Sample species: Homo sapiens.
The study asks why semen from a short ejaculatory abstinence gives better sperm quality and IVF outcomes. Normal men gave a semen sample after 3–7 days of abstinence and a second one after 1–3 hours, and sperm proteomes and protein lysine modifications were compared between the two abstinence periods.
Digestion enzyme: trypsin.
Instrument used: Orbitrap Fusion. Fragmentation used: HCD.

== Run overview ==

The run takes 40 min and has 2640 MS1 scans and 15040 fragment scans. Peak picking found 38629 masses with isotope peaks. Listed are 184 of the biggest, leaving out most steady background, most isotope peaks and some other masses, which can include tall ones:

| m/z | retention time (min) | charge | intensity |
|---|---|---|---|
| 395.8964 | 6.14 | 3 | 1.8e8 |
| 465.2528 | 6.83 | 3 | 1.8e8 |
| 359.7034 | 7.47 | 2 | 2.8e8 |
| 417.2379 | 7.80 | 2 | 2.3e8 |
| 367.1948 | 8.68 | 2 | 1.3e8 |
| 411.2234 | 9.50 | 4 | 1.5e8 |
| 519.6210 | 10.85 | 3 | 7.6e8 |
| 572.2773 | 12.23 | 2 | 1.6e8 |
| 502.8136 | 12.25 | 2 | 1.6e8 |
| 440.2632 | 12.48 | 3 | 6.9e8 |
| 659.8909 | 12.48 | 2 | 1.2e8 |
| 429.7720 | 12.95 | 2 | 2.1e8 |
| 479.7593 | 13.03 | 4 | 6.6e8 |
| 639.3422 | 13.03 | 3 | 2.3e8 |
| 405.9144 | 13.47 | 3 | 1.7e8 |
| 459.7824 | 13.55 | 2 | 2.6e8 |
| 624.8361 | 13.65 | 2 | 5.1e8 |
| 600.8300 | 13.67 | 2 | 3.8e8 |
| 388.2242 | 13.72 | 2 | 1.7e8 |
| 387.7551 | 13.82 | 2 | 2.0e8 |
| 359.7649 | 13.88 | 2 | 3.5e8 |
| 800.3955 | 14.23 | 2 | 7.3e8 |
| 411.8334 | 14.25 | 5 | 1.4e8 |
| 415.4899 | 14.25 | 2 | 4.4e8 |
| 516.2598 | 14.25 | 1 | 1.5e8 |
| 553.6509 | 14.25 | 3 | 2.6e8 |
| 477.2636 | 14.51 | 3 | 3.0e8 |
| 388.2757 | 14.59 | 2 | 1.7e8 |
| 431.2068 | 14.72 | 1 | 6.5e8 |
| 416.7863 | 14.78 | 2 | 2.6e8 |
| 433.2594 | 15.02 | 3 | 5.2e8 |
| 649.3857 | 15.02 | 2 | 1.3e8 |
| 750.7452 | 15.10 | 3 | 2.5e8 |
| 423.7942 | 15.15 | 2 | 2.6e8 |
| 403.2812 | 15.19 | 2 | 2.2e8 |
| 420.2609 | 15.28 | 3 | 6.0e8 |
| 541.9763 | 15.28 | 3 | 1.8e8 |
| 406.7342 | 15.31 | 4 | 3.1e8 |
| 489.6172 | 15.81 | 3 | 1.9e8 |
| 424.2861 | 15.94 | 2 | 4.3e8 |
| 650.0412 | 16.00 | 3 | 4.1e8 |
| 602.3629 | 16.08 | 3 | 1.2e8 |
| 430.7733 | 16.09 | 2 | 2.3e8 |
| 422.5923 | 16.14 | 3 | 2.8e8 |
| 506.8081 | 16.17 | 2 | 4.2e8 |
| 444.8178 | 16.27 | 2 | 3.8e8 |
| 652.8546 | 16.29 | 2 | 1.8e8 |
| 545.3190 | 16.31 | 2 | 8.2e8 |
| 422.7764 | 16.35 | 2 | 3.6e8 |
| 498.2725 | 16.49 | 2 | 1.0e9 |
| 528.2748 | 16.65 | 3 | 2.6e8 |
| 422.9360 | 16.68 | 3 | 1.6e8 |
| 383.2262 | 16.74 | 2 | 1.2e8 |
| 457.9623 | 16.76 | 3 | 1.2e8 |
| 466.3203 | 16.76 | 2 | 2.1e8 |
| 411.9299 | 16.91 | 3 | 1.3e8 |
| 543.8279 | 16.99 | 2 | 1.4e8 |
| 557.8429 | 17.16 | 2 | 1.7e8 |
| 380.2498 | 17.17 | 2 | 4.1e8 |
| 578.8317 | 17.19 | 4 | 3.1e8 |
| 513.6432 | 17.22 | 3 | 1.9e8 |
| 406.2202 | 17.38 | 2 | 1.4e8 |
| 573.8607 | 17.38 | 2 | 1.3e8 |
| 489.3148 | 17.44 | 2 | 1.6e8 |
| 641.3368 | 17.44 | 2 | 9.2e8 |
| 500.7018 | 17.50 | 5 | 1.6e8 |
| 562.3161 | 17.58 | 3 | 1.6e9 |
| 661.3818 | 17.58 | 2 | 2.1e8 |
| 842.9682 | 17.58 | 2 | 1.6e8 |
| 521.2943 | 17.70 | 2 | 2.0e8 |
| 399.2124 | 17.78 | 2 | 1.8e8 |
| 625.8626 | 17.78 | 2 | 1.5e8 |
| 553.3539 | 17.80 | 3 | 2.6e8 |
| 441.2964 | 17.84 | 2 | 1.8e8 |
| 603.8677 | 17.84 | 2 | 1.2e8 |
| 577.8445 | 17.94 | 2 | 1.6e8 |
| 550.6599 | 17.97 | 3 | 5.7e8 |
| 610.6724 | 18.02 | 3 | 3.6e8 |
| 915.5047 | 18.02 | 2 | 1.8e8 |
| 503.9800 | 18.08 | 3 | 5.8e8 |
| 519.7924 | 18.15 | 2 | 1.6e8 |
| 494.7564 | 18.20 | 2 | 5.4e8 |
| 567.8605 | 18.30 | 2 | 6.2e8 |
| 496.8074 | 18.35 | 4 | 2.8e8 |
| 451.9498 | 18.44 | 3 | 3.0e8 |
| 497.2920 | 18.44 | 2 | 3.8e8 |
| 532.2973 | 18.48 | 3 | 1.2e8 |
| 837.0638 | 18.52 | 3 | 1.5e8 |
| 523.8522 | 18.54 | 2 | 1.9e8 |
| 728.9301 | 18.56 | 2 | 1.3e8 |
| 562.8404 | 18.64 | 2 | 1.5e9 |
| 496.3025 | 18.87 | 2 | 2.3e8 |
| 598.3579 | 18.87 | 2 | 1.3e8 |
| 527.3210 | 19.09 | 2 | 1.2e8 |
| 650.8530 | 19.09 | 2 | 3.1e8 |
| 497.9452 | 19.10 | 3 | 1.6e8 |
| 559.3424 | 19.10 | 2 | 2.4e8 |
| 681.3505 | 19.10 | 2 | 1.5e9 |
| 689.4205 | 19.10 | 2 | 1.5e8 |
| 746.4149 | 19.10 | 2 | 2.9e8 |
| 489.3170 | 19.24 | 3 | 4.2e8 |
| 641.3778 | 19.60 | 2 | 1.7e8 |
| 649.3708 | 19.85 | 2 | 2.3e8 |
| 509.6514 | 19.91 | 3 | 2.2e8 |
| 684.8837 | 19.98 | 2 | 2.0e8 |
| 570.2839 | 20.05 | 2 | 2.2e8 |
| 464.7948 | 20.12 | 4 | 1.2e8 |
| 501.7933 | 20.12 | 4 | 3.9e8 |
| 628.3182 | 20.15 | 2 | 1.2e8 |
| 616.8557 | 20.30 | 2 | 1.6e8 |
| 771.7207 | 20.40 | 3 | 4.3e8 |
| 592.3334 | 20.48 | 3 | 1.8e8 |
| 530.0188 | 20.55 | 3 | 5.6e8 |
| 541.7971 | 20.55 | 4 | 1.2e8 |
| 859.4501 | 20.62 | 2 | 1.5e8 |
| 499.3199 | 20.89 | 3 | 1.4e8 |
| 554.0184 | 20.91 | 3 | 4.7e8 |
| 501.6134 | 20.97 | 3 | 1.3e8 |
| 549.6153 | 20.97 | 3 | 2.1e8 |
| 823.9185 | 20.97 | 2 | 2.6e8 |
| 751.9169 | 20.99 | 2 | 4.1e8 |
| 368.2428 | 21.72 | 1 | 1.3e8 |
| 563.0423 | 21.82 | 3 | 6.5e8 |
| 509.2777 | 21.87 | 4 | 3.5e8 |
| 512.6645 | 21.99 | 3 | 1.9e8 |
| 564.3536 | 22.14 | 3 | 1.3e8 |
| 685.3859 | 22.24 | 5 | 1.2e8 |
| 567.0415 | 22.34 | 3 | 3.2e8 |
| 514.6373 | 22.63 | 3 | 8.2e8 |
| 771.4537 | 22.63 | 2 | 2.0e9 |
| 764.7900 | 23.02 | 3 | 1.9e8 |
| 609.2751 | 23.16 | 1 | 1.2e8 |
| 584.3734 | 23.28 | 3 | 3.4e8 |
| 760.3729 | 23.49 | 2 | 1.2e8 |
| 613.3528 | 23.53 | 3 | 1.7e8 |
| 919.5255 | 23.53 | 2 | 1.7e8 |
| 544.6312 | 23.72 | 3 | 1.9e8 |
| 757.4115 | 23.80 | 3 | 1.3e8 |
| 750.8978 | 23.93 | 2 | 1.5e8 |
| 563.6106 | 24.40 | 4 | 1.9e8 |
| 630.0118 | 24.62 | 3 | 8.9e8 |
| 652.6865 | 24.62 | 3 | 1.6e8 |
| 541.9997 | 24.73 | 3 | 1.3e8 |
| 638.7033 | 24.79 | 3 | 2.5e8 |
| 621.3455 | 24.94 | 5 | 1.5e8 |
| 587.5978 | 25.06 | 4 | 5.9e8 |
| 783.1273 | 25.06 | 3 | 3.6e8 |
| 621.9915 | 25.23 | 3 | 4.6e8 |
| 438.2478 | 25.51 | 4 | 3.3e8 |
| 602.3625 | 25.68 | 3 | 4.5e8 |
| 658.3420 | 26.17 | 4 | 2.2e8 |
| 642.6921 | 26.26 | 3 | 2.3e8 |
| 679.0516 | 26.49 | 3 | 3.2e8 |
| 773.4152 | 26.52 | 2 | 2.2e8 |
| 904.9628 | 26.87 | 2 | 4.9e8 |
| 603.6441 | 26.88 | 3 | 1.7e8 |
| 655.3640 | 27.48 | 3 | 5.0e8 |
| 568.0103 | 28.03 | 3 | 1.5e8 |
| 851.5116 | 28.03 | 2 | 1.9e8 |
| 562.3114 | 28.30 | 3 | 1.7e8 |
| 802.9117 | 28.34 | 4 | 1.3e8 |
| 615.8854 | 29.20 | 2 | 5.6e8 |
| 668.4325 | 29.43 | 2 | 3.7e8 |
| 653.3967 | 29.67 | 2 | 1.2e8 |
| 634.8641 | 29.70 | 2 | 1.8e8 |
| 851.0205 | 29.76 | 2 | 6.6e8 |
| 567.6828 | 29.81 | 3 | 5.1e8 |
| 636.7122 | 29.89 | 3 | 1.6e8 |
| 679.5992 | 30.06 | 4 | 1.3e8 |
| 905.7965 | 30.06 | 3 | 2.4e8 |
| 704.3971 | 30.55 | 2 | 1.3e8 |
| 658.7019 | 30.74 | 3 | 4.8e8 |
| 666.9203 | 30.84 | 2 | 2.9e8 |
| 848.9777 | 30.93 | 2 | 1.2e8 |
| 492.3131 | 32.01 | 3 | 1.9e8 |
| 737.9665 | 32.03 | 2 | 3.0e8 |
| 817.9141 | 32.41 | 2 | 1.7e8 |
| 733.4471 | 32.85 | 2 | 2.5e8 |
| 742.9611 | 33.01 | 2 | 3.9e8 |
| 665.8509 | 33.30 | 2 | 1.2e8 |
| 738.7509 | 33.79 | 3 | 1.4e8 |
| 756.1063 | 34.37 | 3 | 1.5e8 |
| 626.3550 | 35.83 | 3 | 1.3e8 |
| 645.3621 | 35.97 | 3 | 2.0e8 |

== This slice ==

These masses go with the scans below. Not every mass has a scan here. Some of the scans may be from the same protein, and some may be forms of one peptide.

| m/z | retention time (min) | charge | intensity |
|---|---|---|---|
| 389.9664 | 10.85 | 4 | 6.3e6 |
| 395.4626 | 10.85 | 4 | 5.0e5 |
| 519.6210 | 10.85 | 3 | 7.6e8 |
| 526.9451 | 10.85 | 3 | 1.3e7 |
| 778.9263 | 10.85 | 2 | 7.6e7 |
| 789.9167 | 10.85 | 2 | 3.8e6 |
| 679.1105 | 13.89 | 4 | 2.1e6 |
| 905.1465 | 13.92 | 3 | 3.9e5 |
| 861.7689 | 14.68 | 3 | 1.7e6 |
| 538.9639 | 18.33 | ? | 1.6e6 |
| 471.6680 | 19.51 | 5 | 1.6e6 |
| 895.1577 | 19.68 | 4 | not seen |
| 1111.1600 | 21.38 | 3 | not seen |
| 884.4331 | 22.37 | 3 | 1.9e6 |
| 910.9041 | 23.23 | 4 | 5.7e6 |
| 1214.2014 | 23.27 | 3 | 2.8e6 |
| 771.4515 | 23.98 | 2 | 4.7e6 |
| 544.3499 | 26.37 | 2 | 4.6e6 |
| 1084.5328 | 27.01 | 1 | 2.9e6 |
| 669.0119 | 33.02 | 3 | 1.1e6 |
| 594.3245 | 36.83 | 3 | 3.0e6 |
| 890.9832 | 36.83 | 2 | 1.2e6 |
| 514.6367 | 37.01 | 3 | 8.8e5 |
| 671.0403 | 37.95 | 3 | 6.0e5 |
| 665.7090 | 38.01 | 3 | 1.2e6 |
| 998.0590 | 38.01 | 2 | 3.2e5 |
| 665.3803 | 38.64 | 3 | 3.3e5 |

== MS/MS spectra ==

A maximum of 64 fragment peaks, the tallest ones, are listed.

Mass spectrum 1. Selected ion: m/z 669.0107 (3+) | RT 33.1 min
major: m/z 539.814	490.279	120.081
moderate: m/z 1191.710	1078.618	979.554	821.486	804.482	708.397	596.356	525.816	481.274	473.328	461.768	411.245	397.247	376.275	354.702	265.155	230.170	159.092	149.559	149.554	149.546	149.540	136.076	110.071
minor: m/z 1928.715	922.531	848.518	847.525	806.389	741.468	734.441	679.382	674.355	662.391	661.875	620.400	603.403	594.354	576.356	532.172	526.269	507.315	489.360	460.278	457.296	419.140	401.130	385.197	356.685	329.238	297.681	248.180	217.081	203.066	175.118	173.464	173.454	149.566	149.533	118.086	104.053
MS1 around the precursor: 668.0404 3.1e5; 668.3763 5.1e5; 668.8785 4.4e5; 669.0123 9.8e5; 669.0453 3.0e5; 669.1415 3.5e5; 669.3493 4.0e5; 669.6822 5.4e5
Call: [TMT6plex]-NLHNITGVLMTDSDFV
Reliability: high
Source protein: A-kinase anchor protein 4 (AKAP4, Q5JQC9)
Marked peaks: y1 +V = 118.086; y2 +F = 265.155; b2 +[TMT6plex]-NL = 457.296; b3 +H = 594.354; b3++ = 297.681; b4 +N = 708.397; b4++ = 354.702; b5 +I = 821.486; b5++ = 411.245; b6 +T = 922.531; b6++ = 461.768; b7 +G = 979.554; b7++ = 490.279; b8 +V = 1078.618; b8++ = 539.814; b9 +L = 1191.710; b9++ = 596.356; b10++ +M = 661.875; b7-H2O++ = 481.274; internal DS = 203.066; internal TD = 217.081; internal TDSD = 419.140; immonium M = 104.053; immonium H = 110.071; immonium F = 120.081; cleaved tag = 230.170

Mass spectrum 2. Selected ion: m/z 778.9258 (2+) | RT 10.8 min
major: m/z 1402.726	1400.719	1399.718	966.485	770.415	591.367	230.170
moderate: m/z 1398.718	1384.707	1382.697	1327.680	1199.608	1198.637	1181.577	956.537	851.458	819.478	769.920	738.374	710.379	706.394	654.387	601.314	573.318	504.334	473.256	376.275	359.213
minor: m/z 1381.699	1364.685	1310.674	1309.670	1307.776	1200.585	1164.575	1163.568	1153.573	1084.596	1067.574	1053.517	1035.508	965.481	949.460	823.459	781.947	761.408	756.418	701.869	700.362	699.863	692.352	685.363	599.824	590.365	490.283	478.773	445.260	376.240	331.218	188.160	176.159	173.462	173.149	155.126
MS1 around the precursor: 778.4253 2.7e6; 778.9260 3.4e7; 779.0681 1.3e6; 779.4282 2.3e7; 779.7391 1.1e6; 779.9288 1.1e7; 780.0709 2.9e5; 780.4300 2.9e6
Call: [TMT6plex]-ENQHLDSQK[TMT6plex]
Reliability: high
Source protein: A-kinase anchor protein 4 (AKAP4, Q5JQC9)
Marked peaks: y1 +K[TMT6plex] = 376.275; y2 +Q = 504.334; y3 +S = 591.367; y4 +D = 706.394; y5 +L = 819.478; y6 +H = 956.537; y6++ = 478.773; y7 +Q = 1084.596; y8 +N = 1198.637; y8++ = 599.824; b1 +[TMT6plex]-E = 359.213; b2 +N = 473.256; b3 +Q = 601.314; b4 +H = 738.374; b5 +L = 851.458; b6 +D = 966.485; b7 +S = 1053.517; b8 +Q = 1181.577; y7-NH3 = 1067.574; b6-NH3 = 949.460; b7-H2O = 1035.508; b8-H2O = 1163.568; a1 = 331.218; a2 = 445.260; a3 = 573.318; a4 = 710.379; a5 = 823.459; precursor-H2O++ = 769.920; precursor-NH3++ = 770.415; cleaved tag = 230.170; b8-H2O isotope = 1164.575

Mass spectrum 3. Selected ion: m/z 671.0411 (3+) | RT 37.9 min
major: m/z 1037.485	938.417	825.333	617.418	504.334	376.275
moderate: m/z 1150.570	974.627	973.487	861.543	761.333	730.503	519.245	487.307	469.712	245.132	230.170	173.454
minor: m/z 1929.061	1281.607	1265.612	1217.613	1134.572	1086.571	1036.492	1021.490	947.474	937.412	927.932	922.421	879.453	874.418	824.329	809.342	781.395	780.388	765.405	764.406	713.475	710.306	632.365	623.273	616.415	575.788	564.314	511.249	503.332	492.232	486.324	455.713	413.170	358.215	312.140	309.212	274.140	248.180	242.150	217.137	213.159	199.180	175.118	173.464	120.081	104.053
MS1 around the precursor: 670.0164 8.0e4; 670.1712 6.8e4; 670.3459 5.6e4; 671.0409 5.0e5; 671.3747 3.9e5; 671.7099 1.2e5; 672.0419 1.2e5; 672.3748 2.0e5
Call: [TMT6plex]-M[Oxidation]DMSN[Deamidated]IVLMLIQK[TMT6plex]
Reliability: fairly high
Source protein: A-kinase anchor protein 4 (AKAP4, Q5JQC9)
Marked peaks: y1 +K[TMT6plex] = 376.275; y2 +Q = 504.334; y3 +I = 617.418; y3++ = 309.212; y4 +L = 730.503; y5 +M = 861.543; y6 +L = 974.627; b2 +[TMT6plex]-M[Oxidation]D = 492.232; b3 +M = 623.273; b4 +S = 710.306; b5 +N[Deamidated] = 825.333; b6 +I = 938.417; b7 +V = 1037.485; b8 +L = 1150.570; b9 +M = 1281.607; y2-H2O = 486.324; y2-NH3 = 487.307; y4-NH3 = 713.475; b5-CH4SO = 761.333; b6-CH4SO = 874.418; b7-CH4SO = 973.487; b8-CH4SO = 1086.571; b9-CH4SO = 1217.613; internal IV = 213.159; internal LM-CO = 217.137; internal IQ = 242.150; internal LM = 245.132; internal LML = 358.215; immonium M = 104.053; cleaved tag = 230.170

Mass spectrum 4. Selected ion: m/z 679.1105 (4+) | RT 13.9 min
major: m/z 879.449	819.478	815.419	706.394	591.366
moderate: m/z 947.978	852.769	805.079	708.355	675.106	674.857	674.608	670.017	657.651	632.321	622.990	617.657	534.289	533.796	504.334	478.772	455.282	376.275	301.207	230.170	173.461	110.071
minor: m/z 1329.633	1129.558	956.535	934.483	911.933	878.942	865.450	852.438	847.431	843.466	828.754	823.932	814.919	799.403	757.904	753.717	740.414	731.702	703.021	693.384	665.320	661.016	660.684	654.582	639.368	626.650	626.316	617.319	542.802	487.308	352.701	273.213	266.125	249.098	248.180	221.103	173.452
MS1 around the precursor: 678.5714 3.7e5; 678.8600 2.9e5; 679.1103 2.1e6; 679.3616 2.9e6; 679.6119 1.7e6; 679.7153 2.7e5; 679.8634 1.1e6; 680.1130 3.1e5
Against scan 2, this peptide measures about 1156.58 Da heavier. The peaks in common include scan 2's y1, y2, y3, y4, y5, y6 and y6++.
Call: [TMT6plex]-APGPSTC[Carbamidomethyl]QK[TMT6plex]EN[Deamidated]QHLDSQK[TMT6plex]
Reliability: high
Source protein: A-kinase anchor protein 4 (AKAP4, Q5JQC9)
Marked peaks: y1 +K[TMT6plex] = 376.275; y2 +Q = 504.334; y3 +S = 591.366; y4 +D = 706.394; y5 +L = 819.478; y6 +H = 956.535; y6++ = 478.772; y7++ +Q = 542.802; y10++ +K[TMT6plex]EN[Deamidated] = 843.466; y15+++ = 753.717; y17+++ +PG = 805.079; b1 +[TMT6plex]-A = 301.207; b3 +PG = 455.282; b5 +PS = 639.368; b6 +T = 740.414; b9++ +C[Carbamidomethyl]QK[TMT6plex] = 693.384; b10++ +E = 757.904; b11++ +N[Deamidated] = 815.419; b12++ +Q = 879.449; b13++ +H = 947.978; b13+++ = 632.321; b14+++ +L = 670.017; b15+++ +D = 708.355; y2-NH3 = 487.308; y7-H2O++ = 533.796; y7-NH3++ = 534.289; a1 = 273.213; precursor-H2O++++ = 674.608; precursor-NH3++++ = 674.857; internal QH = 266.125; immonium H = 110.071; cleaved tag = 230.170; precursor-NH3++++ isotope = 675.106

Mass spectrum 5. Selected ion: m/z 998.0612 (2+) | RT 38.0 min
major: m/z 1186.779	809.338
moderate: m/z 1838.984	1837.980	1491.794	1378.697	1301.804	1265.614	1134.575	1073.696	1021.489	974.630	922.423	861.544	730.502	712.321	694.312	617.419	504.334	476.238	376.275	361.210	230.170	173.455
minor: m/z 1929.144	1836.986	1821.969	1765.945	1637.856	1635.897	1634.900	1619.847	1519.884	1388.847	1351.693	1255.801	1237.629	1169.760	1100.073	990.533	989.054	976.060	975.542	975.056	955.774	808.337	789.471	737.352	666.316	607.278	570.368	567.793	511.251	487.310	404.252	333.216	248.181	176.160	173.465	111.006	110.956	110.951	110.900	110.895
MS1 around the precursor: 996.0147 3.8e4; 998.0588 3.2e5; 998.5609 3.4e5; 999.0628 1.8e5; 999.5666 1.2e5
Relative to scan 3, the neutral mass is about 15.99 Da lighter. Shared peaks include that scan's y1, y2, y3, y4, y5 and y6. Shifted by that mass: scan 3's b2 to 476.238, b3 to 607.278, b4 to 694.312, b5 to 809.338, b6 to 922.423.
Call: [TMT6plex]-MDMSN[Deamidated]IVLMLIQK[TMT6plex]
Reliability: high
Source protein: A-kinase anchor protein 4 (AKAP4, Q5JQC9)
Marked peaks: y1 +K[TMT6plex] = 376.275; y2 +Q = 504.334; y3 +I = 617.419; y4 +L = 730.502; y5 +M = 861.544; y6 +L = 974.630; y7 +V = 1073.696; y8 +I = 1186.779; y9 +N[Deamidated] = 1301.804; y10 +S = 1388.847; y11 +M = 1519.884; y12 +D = 1634.900; b1 +[TMT6plex]-M = 361.210; b2 +D = 476.238; b3 +M = 607.278; b4 +S = 694.312; b5 +N[Deamidated] = 809.338; b6 +I = 922.423; b7 +V = 1021.489; b8 +L = 1134.575; b9 +M = 1265.614; b10 +L = 1378.697; b11 +I = 1491.794; b12 +Q = 1619.847; y2-NH3 = 487.310; y8-NH3 = 1169.760; a1 = 333.216; a4 = 666.316; precursor-H2O++ = 989.054; cleaved tag = 230.170; y12 isotope = 1635.897

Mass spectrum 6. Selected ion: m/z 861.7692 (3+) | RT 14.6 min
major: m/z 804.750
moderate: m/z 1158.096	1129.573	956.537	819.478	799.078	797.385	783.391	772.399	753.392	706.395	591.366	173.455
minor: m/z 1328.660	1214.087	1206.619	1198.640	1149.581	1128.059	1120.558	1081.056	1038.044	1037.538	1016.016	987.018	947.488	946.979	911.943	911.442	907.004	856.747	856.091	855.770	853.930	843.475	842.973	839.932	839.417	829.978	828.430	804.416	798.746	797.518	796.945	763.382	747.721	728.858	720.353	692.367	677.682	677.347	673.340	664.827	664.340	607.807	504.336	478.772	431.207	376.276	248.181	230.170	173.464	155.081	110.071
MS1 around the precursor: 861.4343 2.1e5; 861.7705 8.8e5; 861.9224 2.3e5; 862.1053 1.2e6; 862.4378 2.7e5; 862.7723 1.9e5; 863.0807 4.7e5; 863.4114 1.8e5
Call: [TMT6plex]-APGPSTC[Carbamidomethyl]QK[Succinyl]ENQHLDSQK[TMT6plex]
Reliability: low
Source protein: A-kinase anchor protein 4 (AKAP4, Q5JQC9), if the peptide is right
Marked peaks: y1 +K[TMT6plex] = 376.276; y2 +Q = 504.336; y3 +S = 591.366; y4 +D = 706.395; y5 +L = 819.478; y6 +H = 956.537; y6++ = 478.772; y8 +NQ = 1198.640; y9++ +E = 664.340; precursor-H2O+++ = 855.770; precursor-NH3+++ = 856.091; immonium H = 110.071; cleaved tag = 230.170

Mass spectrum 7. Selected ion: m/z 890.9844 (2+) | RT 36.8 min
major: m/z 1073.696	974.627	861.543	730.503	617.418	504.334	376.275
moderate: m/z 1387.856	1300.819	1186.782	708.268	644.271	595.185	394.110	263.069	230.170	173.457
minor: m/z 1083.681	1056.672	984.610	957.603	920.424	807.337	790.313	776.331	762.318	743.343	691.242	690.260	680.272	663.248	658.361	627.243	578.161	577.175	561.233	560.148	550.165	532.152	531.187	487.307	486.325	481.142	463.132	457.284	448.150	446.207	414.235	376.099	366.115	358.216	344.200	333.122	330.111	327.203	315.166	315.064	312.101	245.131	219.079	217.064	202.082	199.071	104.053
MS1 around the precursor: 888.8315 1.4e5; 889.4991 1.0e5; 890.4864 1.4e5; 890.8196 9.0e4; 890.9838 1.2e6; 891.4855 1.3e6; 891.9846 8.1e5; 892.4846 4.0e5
Against scan 3, the neutral mass is about 230.15 Da lighter. Recurring here: scan 3's y1, y2, y3, y4, y5 and y6. Moved by the same mass: scan 3's b5 to 595.185, b6 to 708.268, b7 to 807.337, b8 to 920.424.
Call: M[Oxidation]DMSNIVLMLIQK[TMT6plex]
Reliability: high
Source protein: A-kinase anchor protein 4 (AKAP4, Q5JQC9)
Marked peaks: y1 +K[TMT6plex] = 376.275; y2 +Q = 504.334; y3 +I = 617.418; y4 +L = 730.503; y5 +M = 861.543; y6 +L = 974.627; y7 +V = 1073.696; y8 +I = 1186.782; y9 +N = 1300.819; y10 +S = 1387.856; b2 +M[Oxidation]D = 263.069; b3 +M = 394.110; b4 +S = 481.142; b5 +N = 595.185; b6 +I = 708.268; b7 +V = 807.337; b8 +L = 920.424; y2-H2O = 486.325; y2-NH3 = 487.307; y6-NH3 = 957.603; y7-NH3 = 1056.672; b2-CH4SO = 199.071; b3-CH4SO = 330.111; b3-H2O = 376.099; b4-H2O = 463.132; b5-CH4SO = 531.187; b5-H2O = 577.175; b5-NH3 = 578.161; b6-CH4SO = 644.271; b6-H2O = 690.260; b6-NH3 = 691.242; b7-CH4SO = 743.343; b7-NH3 = 790.313; a3 = 366.115; a6 = 680.272; internal SN = 202.082; internal MS = 219.079; internal LM = 245.131; internal SNI = 315.166; internal NIV = 327.203; internal MSN = 333.122; internal VLM = 344.200; internal LML = 358.216; internal SNIV = 414.235; internal MSNI = 446.207; internal DMSN = 448.150; internal IVLM = 457.284; immonium M = 104.053; cleaved tag = 230.170

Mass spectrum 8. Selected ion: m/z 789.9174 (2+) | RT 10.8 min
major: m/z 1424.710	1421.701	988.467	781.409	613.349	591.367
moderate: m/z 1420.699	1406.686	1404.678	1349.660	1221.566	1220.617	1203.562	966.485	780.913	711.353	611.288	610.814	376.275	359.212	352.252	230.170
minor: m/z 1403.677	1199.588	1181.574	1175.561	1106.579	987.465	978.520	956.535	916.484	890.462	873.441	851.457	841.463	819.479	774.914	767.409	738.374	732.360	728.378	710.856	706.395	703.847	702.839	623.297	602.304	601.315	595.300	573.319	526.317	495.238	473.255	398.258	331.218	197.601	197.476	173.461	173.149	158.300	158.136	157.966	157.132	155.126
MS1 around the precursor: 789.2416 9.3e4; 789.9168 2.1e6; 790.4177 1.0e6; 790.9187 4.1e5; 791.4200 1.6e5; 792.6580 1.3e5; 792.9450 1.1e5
Relative to scan 2, this peptide measures about 21.98 Da heavier. Recurring here: that scan's b1, b2, b3, b4, b5, y1 and y3. Shifted by that mass: scan 2's b6 to 988.467, b8 to 1203.562, y4 to 728.378, y5 to 841.463, y6 to 978.520.
Call: [TMT6plex]-ENQHLDSQK[TMT6plex] with a sodium ion in place of a proton (+21.982 Da); the site is not settled
Reliability: fairly high
Source protein: A-kinase anchor protein 4 (AKAP4, Q5JQC9)
Marked peaks: y1 +K[TMT6plex] = 376.275; y3 +SQ = 591.367; y4 +D[Cation:Na] = 728.378; y5 +L = 841.463; y6 +H = 978.520; y7 +Q = 1106.579; y8 +N = 1220.617; y8++ = 610.814; b1 +[TMT6plex]-E = 359.212; b2 +N = 473.255; b3 +Q = 601.315; b4 +H = 738.374; b5 +L = 851.457; b6 +D[Cation:Na] = 988.467; b8 +SQ = 1203.562; y4-NH3 = 711.353; y8-NH3++ = 602.304; a1 = 331.218; a3 = 573.319; a8 = 1175.561; precursor-H2O++ = 780.913; precursor-NH3++ = 781.409; cleaved tag = 230.170

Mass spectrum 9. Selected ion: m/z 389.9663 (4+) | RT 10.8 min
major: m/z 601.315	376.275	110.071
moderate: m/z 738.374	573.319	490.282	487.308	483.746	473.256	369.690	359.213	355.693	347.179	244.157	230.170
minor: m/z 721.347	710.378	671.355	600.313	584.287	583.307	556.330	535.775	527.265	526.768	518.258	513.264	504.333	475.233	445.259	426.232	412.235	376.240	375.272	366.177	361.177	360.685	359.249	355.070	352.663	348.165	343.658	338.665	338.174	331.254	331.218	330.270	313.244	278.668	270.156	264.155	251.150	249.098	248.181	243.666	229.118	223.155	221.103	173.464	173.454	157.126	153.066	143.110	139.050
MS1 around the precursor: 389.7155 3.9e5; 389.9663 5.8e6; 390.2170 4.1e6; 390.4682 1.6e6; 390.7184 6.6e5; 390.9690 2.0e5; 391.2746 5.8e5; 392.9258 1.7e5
The same neutral mass as scan 2, at another charge and at about the same time. The peaks in common include scan 2's b1, b2, b3, b4, y1 and y2.
Call: [TMT6plex]-ENQHLDSQK[TMT6plex]
Reliability: high
Source protein: A-kinase anchor protein 4 (AKAP4, Q5JQC9)
Marked peaks: y1 +K[TMT6plex] = 376.275; y2 +Q = 504.333; b1 +[TMT6plex]-E = 359.213; b2 +N = 473.256; b3 +Q = 601.315; b4 +H = 738.374; b4++ = 369.690; b5++ +L = 426.232; b6++ +D = 483.746; b7++ +S = 527.265; y1-NH3 = 359.249; y2-NH3 = 487.308; y2-NH3++ = 244.157; b3-H2O = 583.307; b3-NH3 = 584.287; b4-NH3 = 721.347; b4-H2O++ = 360.685; b4-NH3++ = 361.177; b6-NH3++ = 475.233; b7-H2O++ = 518.258; a1 = 331.218; a2 = 445.259; a3 = 573.319; a4 = 710.378; internal HL-CO = 223.155; internal LD = 229.118; internal HL = 251.150; internal HLD = 366.177; immonium H = 110.071; cleaved tag = 230.170

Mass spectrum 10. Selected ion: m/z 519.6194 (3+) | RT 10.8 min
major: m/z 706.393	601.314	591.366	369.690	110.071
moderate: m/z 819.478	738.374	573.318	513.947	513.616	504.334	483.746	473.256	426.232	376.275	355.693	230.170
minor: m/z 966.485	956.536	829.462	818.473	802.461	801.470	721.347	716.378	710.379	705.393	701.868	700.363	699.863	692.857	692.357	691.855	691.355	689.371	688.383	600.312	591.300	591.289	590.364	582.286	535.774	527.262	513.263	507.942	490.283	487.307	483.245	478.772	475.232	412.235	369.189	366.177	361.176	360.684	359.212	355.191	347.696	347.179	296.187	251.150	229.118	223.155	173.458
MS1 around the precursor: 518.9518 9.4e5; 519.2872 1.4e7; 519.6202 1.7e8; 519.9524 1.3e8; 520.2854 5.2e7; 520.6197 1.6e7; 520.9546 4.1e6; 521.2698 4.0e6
Same neutral mass as scan 9, at another charge and at about the same time. Recurring here: that scan's b3, b4, b4++, b5++, b6++, b7++, y1 and y2.
Call: [TMT6plex]-ENQHLDSQK[TMT6plex]
Reliability: high
Source protein: A-kinase anchor protein 4 (AKAP4, Q5JQC9)
Marked peaks: y1 +K[TMT6plex] = 376.275; y2 +Q = 504.334; y3 +S = 591.366; y3++ = 296.187; y4 +D = 706.393; y5 +L = 819.478; y6 +H = 956.536; y6++ = 478.772; b1 +[TMT6plex]-E = 359.212; b2 +N = 473.256; b3 +Q = 601.314; b4 +H = 738.374; b4++ = 369.690; b5++ +L = 426.232; b6 +D = 966.485; b6++ = 483.746; b7++ +S = 527.262; b8++ +Q = 591.289; y2-NH3 = 487.307; y4-H2O = 688.383; y4-NH3 = 689.371; y5-H2O = 801.470; b4-NH3 = 721.347; b4-H2O++ = 360.684; b4-NH3++ = 361.176; b6-NH3++ = 475.232; b8-H2O++ = 582.286; a3 = 573.318; a4 = 710.379; precursor-H2O+++ = 513.616; precursor-NH3+++ = 513.947; internal HL-CO = 223.155; internal LD = 229.118; internal HL = 251.150; internal HLD = 366.177; immonium H = 110.071; cleaved tag = 230.170

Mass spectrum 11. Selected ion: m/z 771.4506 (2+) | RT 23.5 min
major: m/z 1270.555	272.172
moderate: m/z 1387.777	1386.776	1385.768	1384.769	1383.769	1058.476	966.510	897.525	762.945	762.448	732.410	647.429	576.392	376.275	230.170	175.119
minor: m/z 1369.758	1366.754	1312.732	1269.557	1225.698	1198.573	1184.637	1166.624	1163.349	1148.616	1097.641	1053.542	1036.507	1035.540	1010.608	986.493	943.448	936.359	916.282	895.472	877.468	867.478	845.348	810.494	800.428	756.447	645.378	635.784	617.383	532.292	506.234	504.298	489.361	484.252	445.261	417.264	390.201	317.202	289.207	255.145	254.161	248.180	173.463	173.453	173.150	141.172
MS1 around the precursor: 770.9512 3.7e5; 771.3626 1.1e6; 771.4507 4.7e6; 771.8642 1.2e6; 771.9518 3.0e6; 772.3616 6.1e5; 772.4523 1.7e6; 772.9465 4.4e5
Call: [TMT6plex]-SQSLSYASLK[TMT6plex]
Reliability: high
Source protein: A-kinase anchor protein 4 (AKAP4, Q5JQC9)
Marked peaks: y1 +K[TMT6plex] = 376.275; y2 +L = 489.361; y3 +S = 576.392; y4 +A = 647.429; y5 +Y = 810.494; y6 +S = 897.525; y7 +L = 1010.608; y8 +S = 1097.641; y9 +Q = 1225.698; b1 +[TMT6plex]-S = 317.202; b2 +Q = 445.261; b3 +S = 532.292; b4 +L = 645.378; b5 +S = 732.410; b6 +Y = 895.472; b7 +A = 966.510; b8 +S = 1053.542; b9 +L = 1166.624; b6-H2O = 877.468; b8-H2O = 1035.540; b8-NH3 = 1036.507; b9-H2O = 1148.616; a1 = 289.207; a2 = 417.264; a3 = 504.298; a4 = 617.383; a6 = 867.478; precursor-H2O++ = 762.448; cleaved tag = 230.170; precursor-H2O++ isotope = 762.945

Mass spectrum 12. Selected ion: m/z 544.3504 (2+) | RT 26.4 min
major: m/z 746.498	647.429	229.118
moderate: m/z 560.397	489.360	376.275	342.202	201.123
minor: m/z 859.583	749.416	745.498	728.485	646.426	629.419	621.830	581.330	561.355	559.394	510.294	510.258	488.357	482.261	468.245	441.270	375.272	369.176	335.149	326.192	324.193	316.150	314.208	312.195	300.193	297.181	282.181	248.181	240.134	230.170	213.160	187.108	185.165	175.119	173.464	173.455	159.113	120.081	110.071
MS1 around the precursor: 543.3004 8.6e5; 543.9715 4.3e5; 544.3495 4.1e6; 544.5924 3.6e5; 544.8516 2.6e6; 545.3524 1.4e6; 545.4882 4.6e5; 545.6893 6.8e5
Call: DLIVSALK[TMT6plex]
Reliability: high
Source protein: A-kinase anchor protein 4 (AKAP4, Q5JQC9)
Marked peaks: y1 +K[TMT6plex] = 376.275; y2 +L = 489.360; y3 +A = 560.397; y4 +S = 647.429; y5 +V = 746.498; y6 +I = 859.583; b2 +DL = 229.118; b3 +I = 342.202; b4 +V = 441.270; y4-H2O = 629.419; y5-H2O = 728.485; b3-H2O = 324.193; b5-H2O = 510.294; b6-H2O = 581.330; a2 = 201.123; a3 = 314.208; internal VS-CO = 159.113; internal IV-CO = 185.165; internal VS = 187.108; internal IV = 213.160; internal IVS-H2O = 282.181; internal IVS = 300.193; cleaved tag = 230.170

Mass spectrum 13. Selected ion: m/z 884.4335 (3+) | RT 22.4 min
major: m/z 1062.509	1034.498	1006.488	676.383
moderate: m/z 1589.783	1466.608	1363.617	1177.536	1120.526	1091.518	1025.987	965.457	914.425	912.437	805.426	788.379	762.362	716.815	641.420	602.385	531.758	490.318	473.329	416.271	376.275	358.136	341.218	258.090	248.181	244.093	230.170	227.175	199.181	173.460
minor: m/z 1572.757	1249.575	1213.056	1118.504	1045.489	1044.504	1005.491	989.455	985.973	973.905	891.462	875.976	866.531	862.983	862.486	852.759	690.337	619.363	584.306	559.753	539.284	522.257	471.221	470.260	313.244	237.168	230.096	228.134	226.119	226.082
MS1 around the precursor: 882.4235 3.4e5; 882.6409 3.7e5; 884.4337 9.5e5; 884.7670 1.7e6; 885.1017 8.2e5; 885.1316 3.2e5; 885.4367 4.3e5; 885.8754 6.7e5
Call: LLNENPFK[TMT6plex]C[Carbamidomethyl]EDPC[Carbamidomethyl]EGENK[TMT6plex]
Reliability: high
Source protein: A-kinase anchor protein 4 (AKAP4, Q5JQC9)
Marked peaks: y1 +K[TMT6plex] = 376.275; y2 +N = 490.318; y3 +E = 619.363; y4 +G = 676.383; y5 +E = 805.426; y6 +C[Carbamidomethyl] = 965.457; y7 +P = 1062.509; y7++ = 531.758; y8 +D = 1177.536; y10 +C[Carbamidomethyl]E = 1466.608; y11++ +K[TMT6plex] = 912.437; y12++ +F = 985.973; y13++ +P = 1034.498; y14++ +N = 1091.518; y16++ +NE = 1213.056; b2 +LL = 227.175; b3 +N = 341.218; b4 +E = 470.260; b5 +N = 584.306; b11 = 1589.783; y7-H2O = 1044.504; y7-NH3 = 1045.489; y13-NH3++ = 1025.987; b11-NH3 = 1572.757; a2 = 199.181; internal NE-H2O = 226.082; internal LN = 228.134; internal PC[Carbamidomethyl]-CO = 230.096; internal NE = 244.093; internal PC[Carbamidomethyl] = 258.090; internal NEN = 358.136; internal LNEN = 471.221; internal PFK[TMT6plex] = 602.385; internal K[TMT6plex]C[Carbamidomethyl]ED = 762.362; internal PFK[TMT6plex]C[Carbamidomethyl]E = 891.462; internal PFK[TMT6plex]C[Carbamidomethyl]ED = 1006.488; cleaved tag = 230.170

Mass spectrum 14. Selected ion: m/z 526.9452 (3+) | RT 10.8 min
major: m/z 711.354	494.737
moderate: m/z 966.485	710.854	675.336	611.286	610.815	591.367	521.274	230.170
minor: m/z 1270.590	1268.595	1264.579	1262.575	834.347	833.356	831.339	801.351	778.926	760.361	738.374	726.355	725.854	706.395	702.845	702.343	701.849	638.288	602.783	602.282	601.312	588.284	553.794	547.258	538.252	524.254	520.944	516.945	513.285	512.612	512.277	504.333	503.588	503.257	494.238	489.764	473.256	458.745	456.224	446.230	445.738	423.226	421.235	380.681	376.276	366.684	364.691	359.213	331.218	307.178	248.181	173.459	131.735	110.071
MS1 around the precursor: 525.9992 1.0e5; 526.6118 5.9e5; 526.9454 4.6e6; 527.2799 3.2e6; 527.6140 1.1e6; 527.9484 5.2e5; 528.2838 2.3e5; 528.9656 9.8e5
Same neutral mass as scan 8, at another charge and at about the same time. The peaks in common include that scan's b1, b2, b3, b4, y1, y3 and y8++.
Call: [TMT6plex]-ENQHLDSQK[TMT6plex] and a sodium ion in place of a proton (+21.982 Da), position not fixed by the fragments
Reliability: fairly high
Source protein: A-kinase anchor protein 4 (AKAP4, Q5JQC9)
Marked peaks: y1 +K[TMT6plex] = 376.276; y2 +Q = 504.333; y3 +S = 591.367; y4++ +D[Cation:Na] = 364.691; y5++ +L = 421.235; y6++ +H = 489.764; y7++ +Q = 553.794; y8++ +N = 610.815; b1 +[TMT6plex]-E = 359.213; b2 +N = 473.256; b3 +Q = 601.312; b4 +H = 738.374; b6++ +LD[Cation:Na] = 494.737; b7++ +S = 538.252; b8++ +Q = 602.282; y4-NH3 = 711.354; a1 = 331.218; precursor-H2O+++ = 520.944; precursor-NH3+++ = 521.274; immonium H = 110.071; cleaved tag = 230.170; b8++ isotope = 602.783

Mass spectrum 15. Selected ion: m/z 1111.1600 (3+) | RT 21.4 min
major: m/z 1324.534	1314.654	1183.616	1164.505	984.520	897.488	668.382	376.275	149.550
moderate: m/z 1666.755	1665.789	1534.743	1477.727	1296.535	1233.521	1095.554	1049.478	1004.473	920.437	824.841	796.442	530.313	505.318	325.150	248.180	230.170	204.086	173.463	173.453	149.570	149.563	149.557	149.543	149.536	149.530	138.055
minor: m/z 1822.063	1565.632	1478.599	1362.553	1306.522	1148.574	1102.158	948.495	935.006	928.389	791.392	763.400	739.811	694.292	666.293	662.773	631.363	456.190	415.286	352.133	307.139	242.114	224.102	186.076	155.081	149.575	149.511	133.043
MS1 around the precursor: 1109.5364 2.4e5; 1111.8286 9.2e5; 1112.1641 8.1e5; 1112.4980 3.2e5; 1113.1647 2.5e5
Call: GK[TMT6plex]DTC[Carbamidomethyl]EEDC[Carbamidomethyl]PGSTMGYMAQSTQYEK[TMT6plex]
Reliability: high
Source protein: A-kinase anchor protein 4 (AKAP4, Q5JQC9)
Marked peaks: y1 +K[TMT6plex] = 376.275; y2 +E = 505.318; y3 +Y = 668.382; y4 +Q = 796.442; y5 +T = 897.488; y6 +S = 984.520; y8 +AQ = 1183.616; y9 +M = 1314.654; y10 +Y = 1477.727; y11 +G = 1534.743; y12 +M = 1665.789; y16++ = 1004.473; b2 +GK[TMT6plex] = 415.286; b3 +D = 530.313; b4 +T = 631.363; b5 +C[Carbamidomethyl] = 791.392; b6 +E = 920.437; b7 +E = 1049.478; b8 +D = 1164.505; b9 +C[Carbamidomethyl] = 1324.534; b9++ = 662.773; b11 +PG = 1478.599; b11++ = 739.811; b12 +S = 1565.632; y7-NH3 = 1095.554; b9-H2O = 1306.522; b13-H2O++ = 824.841; a5 = 763.400; a9 = 1296.535; internal PG = 155.081; internal PGS-H2O = 224.102; internal PGS = 242.114; internal MGY = 352.133; immonium C(cam) = 133.043; cleaved tag = 230.170

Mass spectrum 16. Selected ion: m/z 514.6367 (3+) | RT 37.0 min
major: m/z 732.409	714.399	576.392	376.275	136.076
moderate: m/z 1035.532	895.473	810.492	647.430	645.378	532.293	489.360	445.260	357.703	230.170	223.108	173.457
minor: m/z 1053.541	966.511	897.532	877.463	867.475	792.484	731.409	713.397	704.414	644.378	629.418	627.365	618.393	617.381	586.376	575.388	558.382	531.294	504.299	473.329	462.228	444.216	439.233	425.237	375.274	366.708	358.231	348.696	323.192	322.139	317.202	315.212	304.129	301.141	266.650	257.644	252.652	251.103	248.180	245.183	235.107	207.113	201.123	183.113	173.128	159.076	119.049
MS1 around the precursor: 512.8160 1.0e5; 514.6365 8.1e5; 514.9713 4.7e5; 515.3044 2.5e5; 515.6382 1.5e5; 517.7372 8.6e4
Same neutral mass as scan 11, in a different charge state, but 14 min later. Recurring here: that scan's b7, b8, y1, y2, y3, y4, y5 and y6.
Call: [TMT6plex]-SQSLSYASLK[TMT6plex]
Reliability: high
Source protein: A-kinase anchor protein 4 (AKAP4, Q5JQC9)
Marked peaks: y1 +K[TMT6plex] = 376.275; y2 +L = 489.360; y2++ = 245.183; y3 +S = 576.392; y4 +A = 647.430; y5 +Y = 810.492; y6 +S = 897.532; b1 +[TMT6plex]-S = 317.202; b2 +Q = 445.260; b3 +S = 532.293; b4 +L = 645.378; b5 +S = 732.409; b6 +Y = 895.473; b7 +A = 966.511; b8 +S = 1053.541; y3-H2O = 558.382; y4-H2O = 629.418; y4-H2O++ = 315.212; y5-H2O = 792.484; b4-H2O = 627.365; b5-H2O = 714.399; b6-H2O = 877.463; b8-H2O = 1035.532; a3 = 504.299; a4 = 617.381; a5 = 704.414; a6 = 867.475; internal AS = 159.076; internal SL-CO = 173.128; internal SL-H2O = 183.113; internal SL = 201.123; internal YA-CO = 207.113; internal SY-CO = 223.108; internal YA = 235.107; internal SY = 251.103; internal SYA-H2O = 304.129; internal SYA = 322.139; immonium Y = 136.076; cleaved tag = 230.170

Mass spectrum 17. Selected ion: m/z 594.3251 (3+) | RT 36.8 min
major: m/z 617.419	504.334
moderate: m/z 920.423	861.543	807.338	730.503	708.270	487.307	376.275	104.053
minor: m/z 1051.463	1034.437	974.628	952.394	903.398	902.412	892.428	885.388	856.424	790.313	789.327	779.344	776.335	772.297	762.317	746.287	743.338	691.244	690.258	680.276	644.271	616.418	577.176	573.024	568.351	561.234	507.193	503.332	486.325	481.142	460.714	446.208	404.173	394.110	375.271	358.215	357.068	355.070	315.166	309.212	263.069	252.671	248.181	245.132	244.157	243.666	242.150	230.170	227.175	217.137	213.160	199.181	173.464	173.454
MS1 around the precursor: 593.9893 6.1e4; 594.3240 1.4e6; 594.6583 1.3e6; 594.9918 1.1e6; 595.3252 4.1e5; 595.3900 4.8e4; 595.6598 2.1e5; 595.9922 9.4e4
The same neutral mass as scan 7, in a different charge state and at about the same time. The peaks in common include that scan's b7, b8, y1, y2, y3, y4, y5 and y6.
Call: M[Oxidation]DMSNIVLMLIQK[TMT6plex]
Reliability: fairly high
Source protein: A-kinase anchor protein 4 (AKAP4, Q5JQC9)
Marked peaks: y1 +K[TMT6plex] = 376.275; y2 +Q = 504.334; y2++ = 252.671; y3 +I = 617.419; y3++ = 309.212; y4 +L = 730.503; y5 +M = 861.543; y6 +L = 974.628; b2 +M[Oxidation]D = 263.069; b3 +M = 394.110; b4 +S = 481.142; b6 +NI = 708.270; b7 +V = 807.338; b8 +L = 920.423; b9 +M = 1051.463; y2-H2O = 486.325; y2-NH3 = 487.307; y2-NH3++ = 244.157; b5-H2O = 577.176; b6-CH4SO = 644.271; b6-H2O = 690.258; b6-NH3 = 691.244; b7-CH4SO = 743.338; b7-H2O = 789.327; b7-NH3 = 790.313; b8-CH4SO = 856.424; b8-H2O = 902.412; b8-NH3 = 903.398; b9-NH3 = 1034.437; a6 = 680.276; a7 = 779.344; a8 = 892.428; internal LI-CO = 199.181; internal IV = 213.160; internal LM-CO = 217.137; internal LI = 227.175; internal IQ = 242.150; internal LM = 245.132; internal SNI = 315.166; internal LML = 358.215; internal MSNI = 446.208; immonium M = 104.053; cleaved tag = 230.170

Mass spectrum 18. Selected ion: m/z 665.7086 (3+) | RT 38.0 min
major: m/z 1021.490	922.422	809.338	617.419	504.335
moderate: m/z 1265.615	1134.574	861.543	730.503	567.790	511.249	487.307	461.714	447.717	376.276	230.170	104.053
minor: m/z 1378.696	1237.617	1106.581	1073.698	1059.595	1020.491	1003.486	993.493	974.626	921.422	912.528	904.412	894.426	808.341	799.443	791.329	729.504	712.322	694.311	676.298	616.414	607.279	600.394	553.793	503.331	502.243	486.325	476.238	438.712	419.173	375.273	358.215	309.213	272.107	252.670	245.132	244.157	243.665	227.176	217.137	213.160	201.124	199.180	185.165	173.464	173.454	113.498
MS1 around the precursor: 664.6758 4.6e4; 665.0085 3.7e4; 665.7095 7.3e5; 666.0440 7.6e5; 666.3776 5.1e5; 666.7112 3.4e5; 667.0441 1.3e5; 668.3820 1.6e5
The same neutral mass as scan 5, in a different charge state and at about the same time. Recurring here: that scan's b10, y1, y2, y3, y4, y5, y6 and y7.
Call: [TMT6plex]-MDMSN[Deamidated]IVLMLIQK[TMT6plex]
Reliability: high
Source protein: A-kinase anchor protein 4 (AKAP4, Q5JQC9)
Marked peaks: y1 +K[TMT6plex] = 376.276; y2 +Q = 504.335; y2++ = 252.670; y3 +I = 617.419; y3++ = 309.213; y4 +L = 730.503; y5 +M = 861.543; y6 +L = 974.626; y7 +V = 1073.698; b2 +[TMT6plex]-MD = 476.238; b3 +M = 607.279; b4 +S = 694.311; b5 +N[Deamidated] = 809.338; b6 +I = 922.422; b7 +V = 1021.490; b8 +L = 1134.574; b9 +M = 1265.615; b10 +L = 1378.696; y2-H2O = 486.325; y2-NH3 = 487.307; y2-NH3++ = 244.157; y3-NH3 = 600.394; b4-H2O = 676.298; b5-H2O = 791.329; b6-H2O = 904.412; b7-H2O = 1003.486; a6 = 894.426; a7 = 993.493; a8 = 1106.581; a9 = 1237.617; internal IV-CO = 185.165; internal LI-CO = 199.180; internal IV = 213.160; internal LM-CO = 217.137; internal LI = 227.176; internal LM = 245.132; internal LML = 358.215; immonium M = 104.053; cleaved tag = 230.170

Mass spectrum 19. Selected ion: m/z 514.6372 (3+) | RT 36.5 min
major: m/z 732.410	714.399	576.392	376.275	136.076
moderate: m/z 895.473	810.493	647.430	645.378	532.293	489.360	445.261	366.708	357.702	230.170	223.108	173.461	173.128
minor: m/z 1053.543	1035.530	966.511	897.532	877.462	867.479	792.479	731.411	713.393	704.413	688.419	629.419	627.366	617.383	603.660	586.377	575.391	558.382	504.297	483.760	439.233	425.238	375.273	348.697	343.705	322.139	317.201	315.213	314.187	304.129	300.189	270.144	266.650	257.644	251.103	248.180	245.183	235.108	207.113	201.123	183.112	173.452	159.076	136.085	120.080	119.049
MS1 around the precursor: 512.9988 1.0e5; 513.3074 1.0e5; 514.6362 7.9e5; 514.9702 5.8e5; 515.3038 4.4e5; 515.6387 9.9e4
Same precursor as scan 16. Recurring here: scan 16's b8, y1, y2, y2++, y3, y4, y5 and y6.
Call: [TMT6plex]-SQSLSYASLK[TMT6plex]
Reliability: high
Source protein: A-kinase anchor protein 4 (AKAP4, Q5JQC9)
Marked peaks: y1 +K[TMT6plex] = 376.275; y2 +L = 489.360; y2++ = 245.183; y3 +S = 576.392; y4 +A = 647.430; y5 +Y = 810.493; y6 +S = 897.532; b1 +[TMT6plex]-S = 317.201; b2 +Q = 445.261; b3 +S = 532.293; b4 +L = 645.378; b5 +S = 732.410; b6 +Y = 895.473; b7 +A = 966.511; b8 +S = 1053.543; y3-H2O = 558.382; y4-H2O = 629.419; y4-H2O++ = 315.213; y5-H2O = 792.479; b4-H2O = 627.366; b5-H2O = 714.399; b6-H2O = 877.462; b8-H2O = 1035.530; a3 = 504.297; a4 = 617.383; a5 = 704.413; a6 = 867.479; internal AS = 159.076; internal SL-CO = 173.128; internal SL-H2O = 183.112; internal SL = 201.123; internal YA-CO = 207.113; internal SY-CO = 223.108; internal YA = 235.108; internal SY = 251.103; internal SYA-H2O = 304.129; internal SYA = 322.139; immonium Y = 136.076; cleaved tag = 230.170

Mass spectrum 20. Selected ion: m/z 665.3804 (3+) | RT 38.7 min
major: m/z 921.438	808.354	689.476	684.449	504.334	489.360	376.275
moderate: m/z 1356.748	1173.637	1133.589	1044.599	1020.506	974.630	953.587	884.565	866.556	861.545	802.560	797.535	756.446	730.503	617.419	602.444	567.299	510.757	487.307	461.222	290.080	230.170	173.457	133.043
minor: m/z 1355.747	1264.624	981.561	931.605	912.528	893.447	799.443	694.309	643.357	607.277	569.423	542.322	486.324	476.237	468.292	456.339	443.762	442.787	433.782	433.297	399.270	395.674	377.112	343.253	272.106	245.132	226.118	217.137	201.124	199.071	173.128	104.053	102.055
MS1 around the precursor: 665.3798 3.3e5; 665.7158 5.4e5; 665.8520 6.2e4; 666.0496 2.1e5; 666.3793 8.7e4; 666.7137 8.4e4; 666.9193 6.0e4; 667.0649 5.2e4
Relative to scan 18, the neutral mass is about 0.98 Da lighter. The peaks in common include scan 18's b3, b4, y1, y2, y3, y4, y5 and y6. Shifted by that mass: scan 18's b5 to 808.354, b6 to 921.438, b7 to 1020.506, b8 to 1133.589, b9 to 1264.624.
Call: [TMT6plex]-MDMSNIVLMLIQK[TMT6plex]
Reliability: high
Source protein: A-kinase anchor protein 4 (AKAP4, Q5JQC9)
Marked peaks: y1 +K[TMT6plex] = 376.275; y2 +Q = 504.334; y3 +I = 617.419; y4 +L = 730.503; y5 +M = 861.545; y6 +L = 974.630; b2 +[TMT6plex]-MD = 476.237; b3 +M = 607.277; b4 +S = 694.309; b5 +N = 808.354; b6 +I = 921.438; b7 +V = 1020.506; b8 +L = 1133.589; b9 +M = 1264.624; y2-H2O = 486.324; y2-NH3 = 487.307; a6 = 893.447; internal LM-CO = 217.137; internal LM = 245.132; immonium M = 104.053; cleaved tag = 230.170

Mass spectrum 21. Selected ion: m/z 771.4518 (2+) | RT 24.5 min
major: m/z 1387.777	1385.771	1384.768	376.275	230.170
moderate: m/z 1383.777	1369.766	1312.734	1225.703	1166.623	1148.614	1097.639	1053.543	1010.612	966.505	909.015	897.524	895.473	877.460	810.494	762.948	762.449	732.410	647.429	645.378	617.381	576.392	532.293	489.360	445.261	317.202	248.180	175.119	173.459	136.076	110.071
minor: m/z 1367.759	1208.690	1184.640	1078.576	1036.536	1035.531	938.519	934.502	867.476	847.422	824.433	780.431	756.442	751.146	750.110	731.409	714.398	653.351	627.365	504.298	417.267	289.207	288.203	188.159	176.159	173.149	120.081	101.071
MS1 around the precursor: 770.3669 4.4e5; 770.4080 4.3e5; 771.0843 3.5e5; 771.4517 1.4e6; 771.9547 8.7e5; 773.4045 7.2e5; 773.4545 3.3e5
Same neutral mass as scan 19, in a different charge state, but 12 min earlier. Shared peaks include scan 19's b7, b8, y1, y2, y3, y4, y5 and y6.
Call: [TMT6plex]-SQSLSYASLK[TMT6plex]
Reliability: high
Source protein: A-kinase anchor protein 4 (AKAP4, Q5JQC9)
Marked peaks: y1 +K[TMT6plex] = 376.275; y2 +L = 489.360; y3 +S = 576.392; y4 +A = 647.429; y5 +Y = 810.494; y6 +S = 897.524; y7 +L = 1010.612; y8 +S = 1097.639; y9 +Q = 1225.703; b1 +[TMT6plex]-S = 317.202; b2 +Q = 445.261; b3 +S = 532.293; b4 +L = 645.378; b5 +S = 732.410; b6 +Y = 895.473; b7 +A = 966.505; b8 +S = 1053.543; b9 +L = 1166.623; b4-H2O = 627.365; b5-H2O = 714.398; b6-H2O = 877.460; b8-H2O = 1035.531; b9-H2O = 1148.614; a1 = 289.207; a2 = 417.267; a3 = 504.298; a4 = 617.381; a6 = 867.476; a7 = 938.519; precursor-H2O++ = 762.449; immonium Q = 101.071; immonium Y = 136.076; cleaved tag = 230.170; precursor-H2O++ isotope = 762.948; b8-H2O isotope = 1036.536

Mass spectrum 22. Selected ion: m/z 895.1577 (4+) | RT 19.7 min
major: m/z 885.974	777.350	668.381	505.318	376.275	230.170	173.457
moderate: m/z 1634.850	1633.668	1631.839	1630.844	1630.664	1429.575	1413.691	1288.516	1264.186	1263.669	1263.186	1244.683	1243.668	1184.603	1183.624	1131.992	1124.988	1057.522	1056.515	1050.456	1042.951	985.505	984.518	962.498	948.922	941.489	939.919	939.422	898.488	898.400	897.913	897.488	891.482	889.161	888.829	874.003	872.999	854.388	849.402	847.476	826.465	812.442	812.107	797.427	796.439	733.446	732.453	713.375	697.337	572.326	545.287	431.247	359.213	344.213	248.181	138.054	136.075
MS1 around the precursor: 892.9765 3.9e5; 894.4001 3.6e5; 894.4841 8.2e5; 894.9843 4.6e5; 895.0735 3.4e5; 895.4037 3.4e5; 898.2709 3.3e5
Compared with scan 15, this peptide measures about 246.14 Da heavier. The peaks in common include that scan's y1, y2, y3, y4, y5 and y6.
Call: [TMT6plex]-GK[TMT6plex]DTC[Carbamidomethyl]EEDC[Carbamidomethyl]PGSTM[Oxidation]GYMAQ[Deamidated]STQYEK[TMT6plex]
Reliability: medium
Not ruled out: [TMT6plex]-GK[TMT6plex]DTC[Carbamidomethyl]EEDC[Carbamidomethyl]PGSTM[Oxidation]GYMAQSTQYEK[TMT6plex] with an M+1 precursor (very low)
Source protein: A-kinase anchor protein 4 (AKAP4, Q5JQC9)
Marked peaks, assuming the first: y1 +K[TMT6plex] = 376.275; y2 +E = 505.318; y3 +Y = 668.381; y4 +Q = 796.439; y5 +T = 897.488; y6 +S = 984.518; y8 +AQ[Deamidated] = 1184.603; b8++ = 697.337; b9++ +C[Carbamidomethyl] = 777.350; b11++ +PG = 854.388; b12++ +S = 897.913; b15++ +TM[Oxidation]G = 1050.456; b16++ +Y = 1131.992; b13-H2O++ = 939.422; b13-NH3++ = 939.919; immonium Y = 136.075; cleaved tag = 230.170

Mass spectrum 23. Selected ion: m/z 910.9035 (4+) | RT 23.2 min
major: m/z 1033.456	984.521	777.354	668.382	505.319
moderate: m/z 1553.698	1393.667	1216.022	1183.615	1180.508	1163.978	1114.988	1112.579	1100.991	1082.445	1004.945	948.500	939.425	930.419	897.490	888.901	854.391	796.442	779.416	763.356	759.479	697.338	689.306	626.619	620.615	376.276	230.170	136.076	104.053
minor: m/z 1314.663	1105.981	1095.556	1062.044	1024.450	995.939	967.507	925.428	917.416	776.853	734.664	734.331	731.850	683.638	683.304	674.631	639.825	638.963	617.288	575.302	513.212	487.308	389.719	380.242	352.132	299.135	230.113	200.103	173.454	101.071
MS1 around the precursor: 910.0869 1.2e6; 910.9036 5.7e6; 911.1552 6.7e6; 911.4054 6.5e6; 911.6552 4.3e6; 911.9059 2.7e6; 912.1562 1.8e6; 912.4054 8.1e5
Compared with scan 15, the neutral mass is about 309.13 Da heavier. Shared peaks include scan 15's y1, y2, y3, y4, y5, y6, y8 and y9.
Call: [TMT6plex]-GK[TMT6plex]DTC[Carbamidomethyl]EEDC[Carbamidomethyl]PGS[Phospho]TMGYMAQSTQYEK[TMT6plex]
Reliability: fairly high
Source protein: A-kinase anchor protein 4 (AKAP4, Q5JQC9)
Marked peaks: y1 +K[TMT6plex] = 376.276; y2 +E = 505.319; y3 +Y = 668.382; y4 +Q = 796.442; y5 +T = 897.490; y6 +S = 984.521; y7 +Q = 1112.579; y8 +A = 1183.615; y9 +M = 1314.663; y15++ = 995.939; b3 +[TMT6plex]-GK[TMT6plex]D = 759.479; b3++ = 380.242; b6++ +TC[Carbamidomethyl]E = 575.302; b7++ +E = 639.825; b8 +D = 1393.667; b8++ = 697.338; b9 +C[Carbamidomethyl] = 1553.698; b9++ = 777.354; b11++ +PG = 854.391; b15++ = 1082.445; b16++ +Y = 1163.978; y2-H2O = 487.308; y4-NH3 = 779.416; y4-H2O++ = 389.719; y7-NH3 = 1095.556; b12-H3PO4++ = 888.901; b13-H3PO4++ = 939.425; b14-H3PO4++ = 1004.945; b15-H3PO4++ = 1033.456; b16-H3PO4++ = 1114.988; b17-H3PO4++ = 1180.508; b18-H3PO4++ = 1216.022; internal AQ = 200.103; internal TQ = 230.113; internal MGY = 352.132; immonium Q = 101.071; immonium M = 104.053; immonium Y = 136.076; cleaved tag = 230.170

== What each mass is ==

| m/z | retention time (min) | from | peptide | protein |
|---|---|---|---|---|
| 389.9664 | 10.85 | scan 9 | [TMT6plex]-ENQHLDSQK[TMT6plex] | AKAP4 |
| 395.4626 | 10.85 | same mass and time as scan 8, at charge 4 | [TMT6plex]-ENQHLDSQK[TMT6plex] and a sodium ion in place of a proton (+21.982 Da), position not fixed by the fragments | AKAP4 |
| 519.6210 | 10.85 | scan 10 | [TMT6plex]-ENQHLDSQK[TMT6plex] | AKAP4 |
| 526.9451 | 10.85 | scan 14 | [TMT6plex]-ENQHLDSQK[TMT6plex] + a sodium ion in place of a proton (+21.982 Da) (site open) | AKAP4 |
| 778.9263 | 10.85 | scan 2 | [TMT6plex]-ENQHLDSQK[TMT6plex] | AKAP4 |
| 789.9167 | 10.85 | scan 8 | [TMT6plex]-ENQHLDSQK[TMT6plex], carrying a sodium ion in place of a proton (+21.982 Da) at an undetermined site | AKAP4 |
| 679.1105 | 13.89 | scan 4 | [TMT6plex]-APGPSTC[Carbamidomethyl]QK[TMT6plex]EN[Deamidated]QHLDSQK[TMT6plex] | AKAP4 |
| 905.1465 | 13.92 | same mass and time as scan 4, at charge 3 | [TMT6plex]-APGPSTC[Carbamidomethyl]QK[TMT6plex]EN[Deamidated]QHLDSQK[TMT6plex] | AKAP4 |
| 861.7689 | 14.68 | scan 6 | [TMT6plex]-APGPSTC[Carbamidomethyl]QK[Succinyl]ENQHLDSQK[TMT6plex] (only a guess) | AKAP4, if the peptide is right |
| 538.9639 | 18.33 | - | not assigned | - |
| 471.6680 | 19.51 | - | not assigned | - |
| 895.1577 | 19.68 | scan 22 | [TMT6plex]-GK[TMT6plex]DTC[Carbamidomethyl]EEDC[Carbamidomethyl]PGSTM[Oxidation]GYMAQ[Deamidated]STQYEK[TMT6plex] (modification uncertain) | AKAP4 |
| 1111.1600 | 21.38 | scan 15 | GK[TMT6plex]DTC[Carbamidomethyl]EEDC[Carbamidomethyl]PGSTMGYMAQSTQYEK[TMT6plex] | AKAP4 |
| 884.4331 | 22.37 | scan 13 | LLNENPFK[TMT6plex]C[Carbamidomethyl]EDPC[Carbamidomethyl]EGENK[TMT6plex] | AKAP4 |
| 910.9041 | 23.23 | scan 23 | [TMT6plex]-GK[TMT6plex]DTC[Carbamidomethyl]EEDC[Carbamidomethyl]PGS[Phospho]TMGYMAQSTQYEK[TMT6plex] | AKAP4 |
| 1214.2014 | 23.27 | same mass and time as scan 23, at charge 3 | [TMT6plex]-GK[TMT6plex]DTC[Carbamidomethyl]EEDC[Carbamidomethyl]PGS[Phospho]TMGYMAQSTQYEK[TMT6plex] | AKAP4 |
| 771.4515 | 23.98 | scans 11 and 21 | [TMT6plex]-SQSLSYASLK[TMT6plex] | AKAP4 |
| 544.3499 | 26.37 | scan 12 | DLIVSALK[TMT6plex] | AKAP4 |
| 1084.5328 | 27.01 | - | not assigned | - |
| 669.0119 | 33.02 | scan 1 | [TMT6plex]-NLHNITGVLMTDSDFV | AKAP4 |
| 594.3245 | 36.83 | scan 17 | M[Oxidation]DMSNIVLMLIQK[TMT6plex] | AKAP4 |
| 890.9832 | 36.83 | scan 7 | M[Oxidation]DMSNIVLMLIQK[TMT6plex] | AKAP4 |
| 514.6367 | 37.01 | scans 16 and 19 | [TMT6plex]-SQSLSYASLK[TMT6plex] | AKAP4 |
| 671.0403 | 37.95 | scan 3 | [TMT6plex]-M[Oxidation]DMSN[Deamidated]IVLMLIQK[TMT6plex] | AKAP4 |
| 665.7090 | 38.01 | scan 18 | [TMT6plex]-MDMSN[Deamidated]IVLMLIQK[TMT6plex] | AKAP4 |
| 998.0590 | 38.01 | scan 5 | [TMT6plex]-MDMSN[Deamidated]IVLMLIQK[TMT6plex] | AKAP4 |
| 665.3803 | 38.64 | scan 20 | [TMT6plex]-MDMSNIVLMLIQK[TMT6plex] | AKAP4 |

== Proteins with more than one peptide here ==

- Scans 1, 2, 3, 4, 5, 7, 8, 9, 10, 11, 12, 13, 14, 15, 16, 17, 18, 19, 20, 21, 22 and 23: 8 peptides of A-kinase anchor protein 4 (AKAP4, Q5JQC9). These scans cover residues 389-404, 443-452, 543-550, 562-586 and 606-654 of its 854 residues. Scan 6 may belong here too.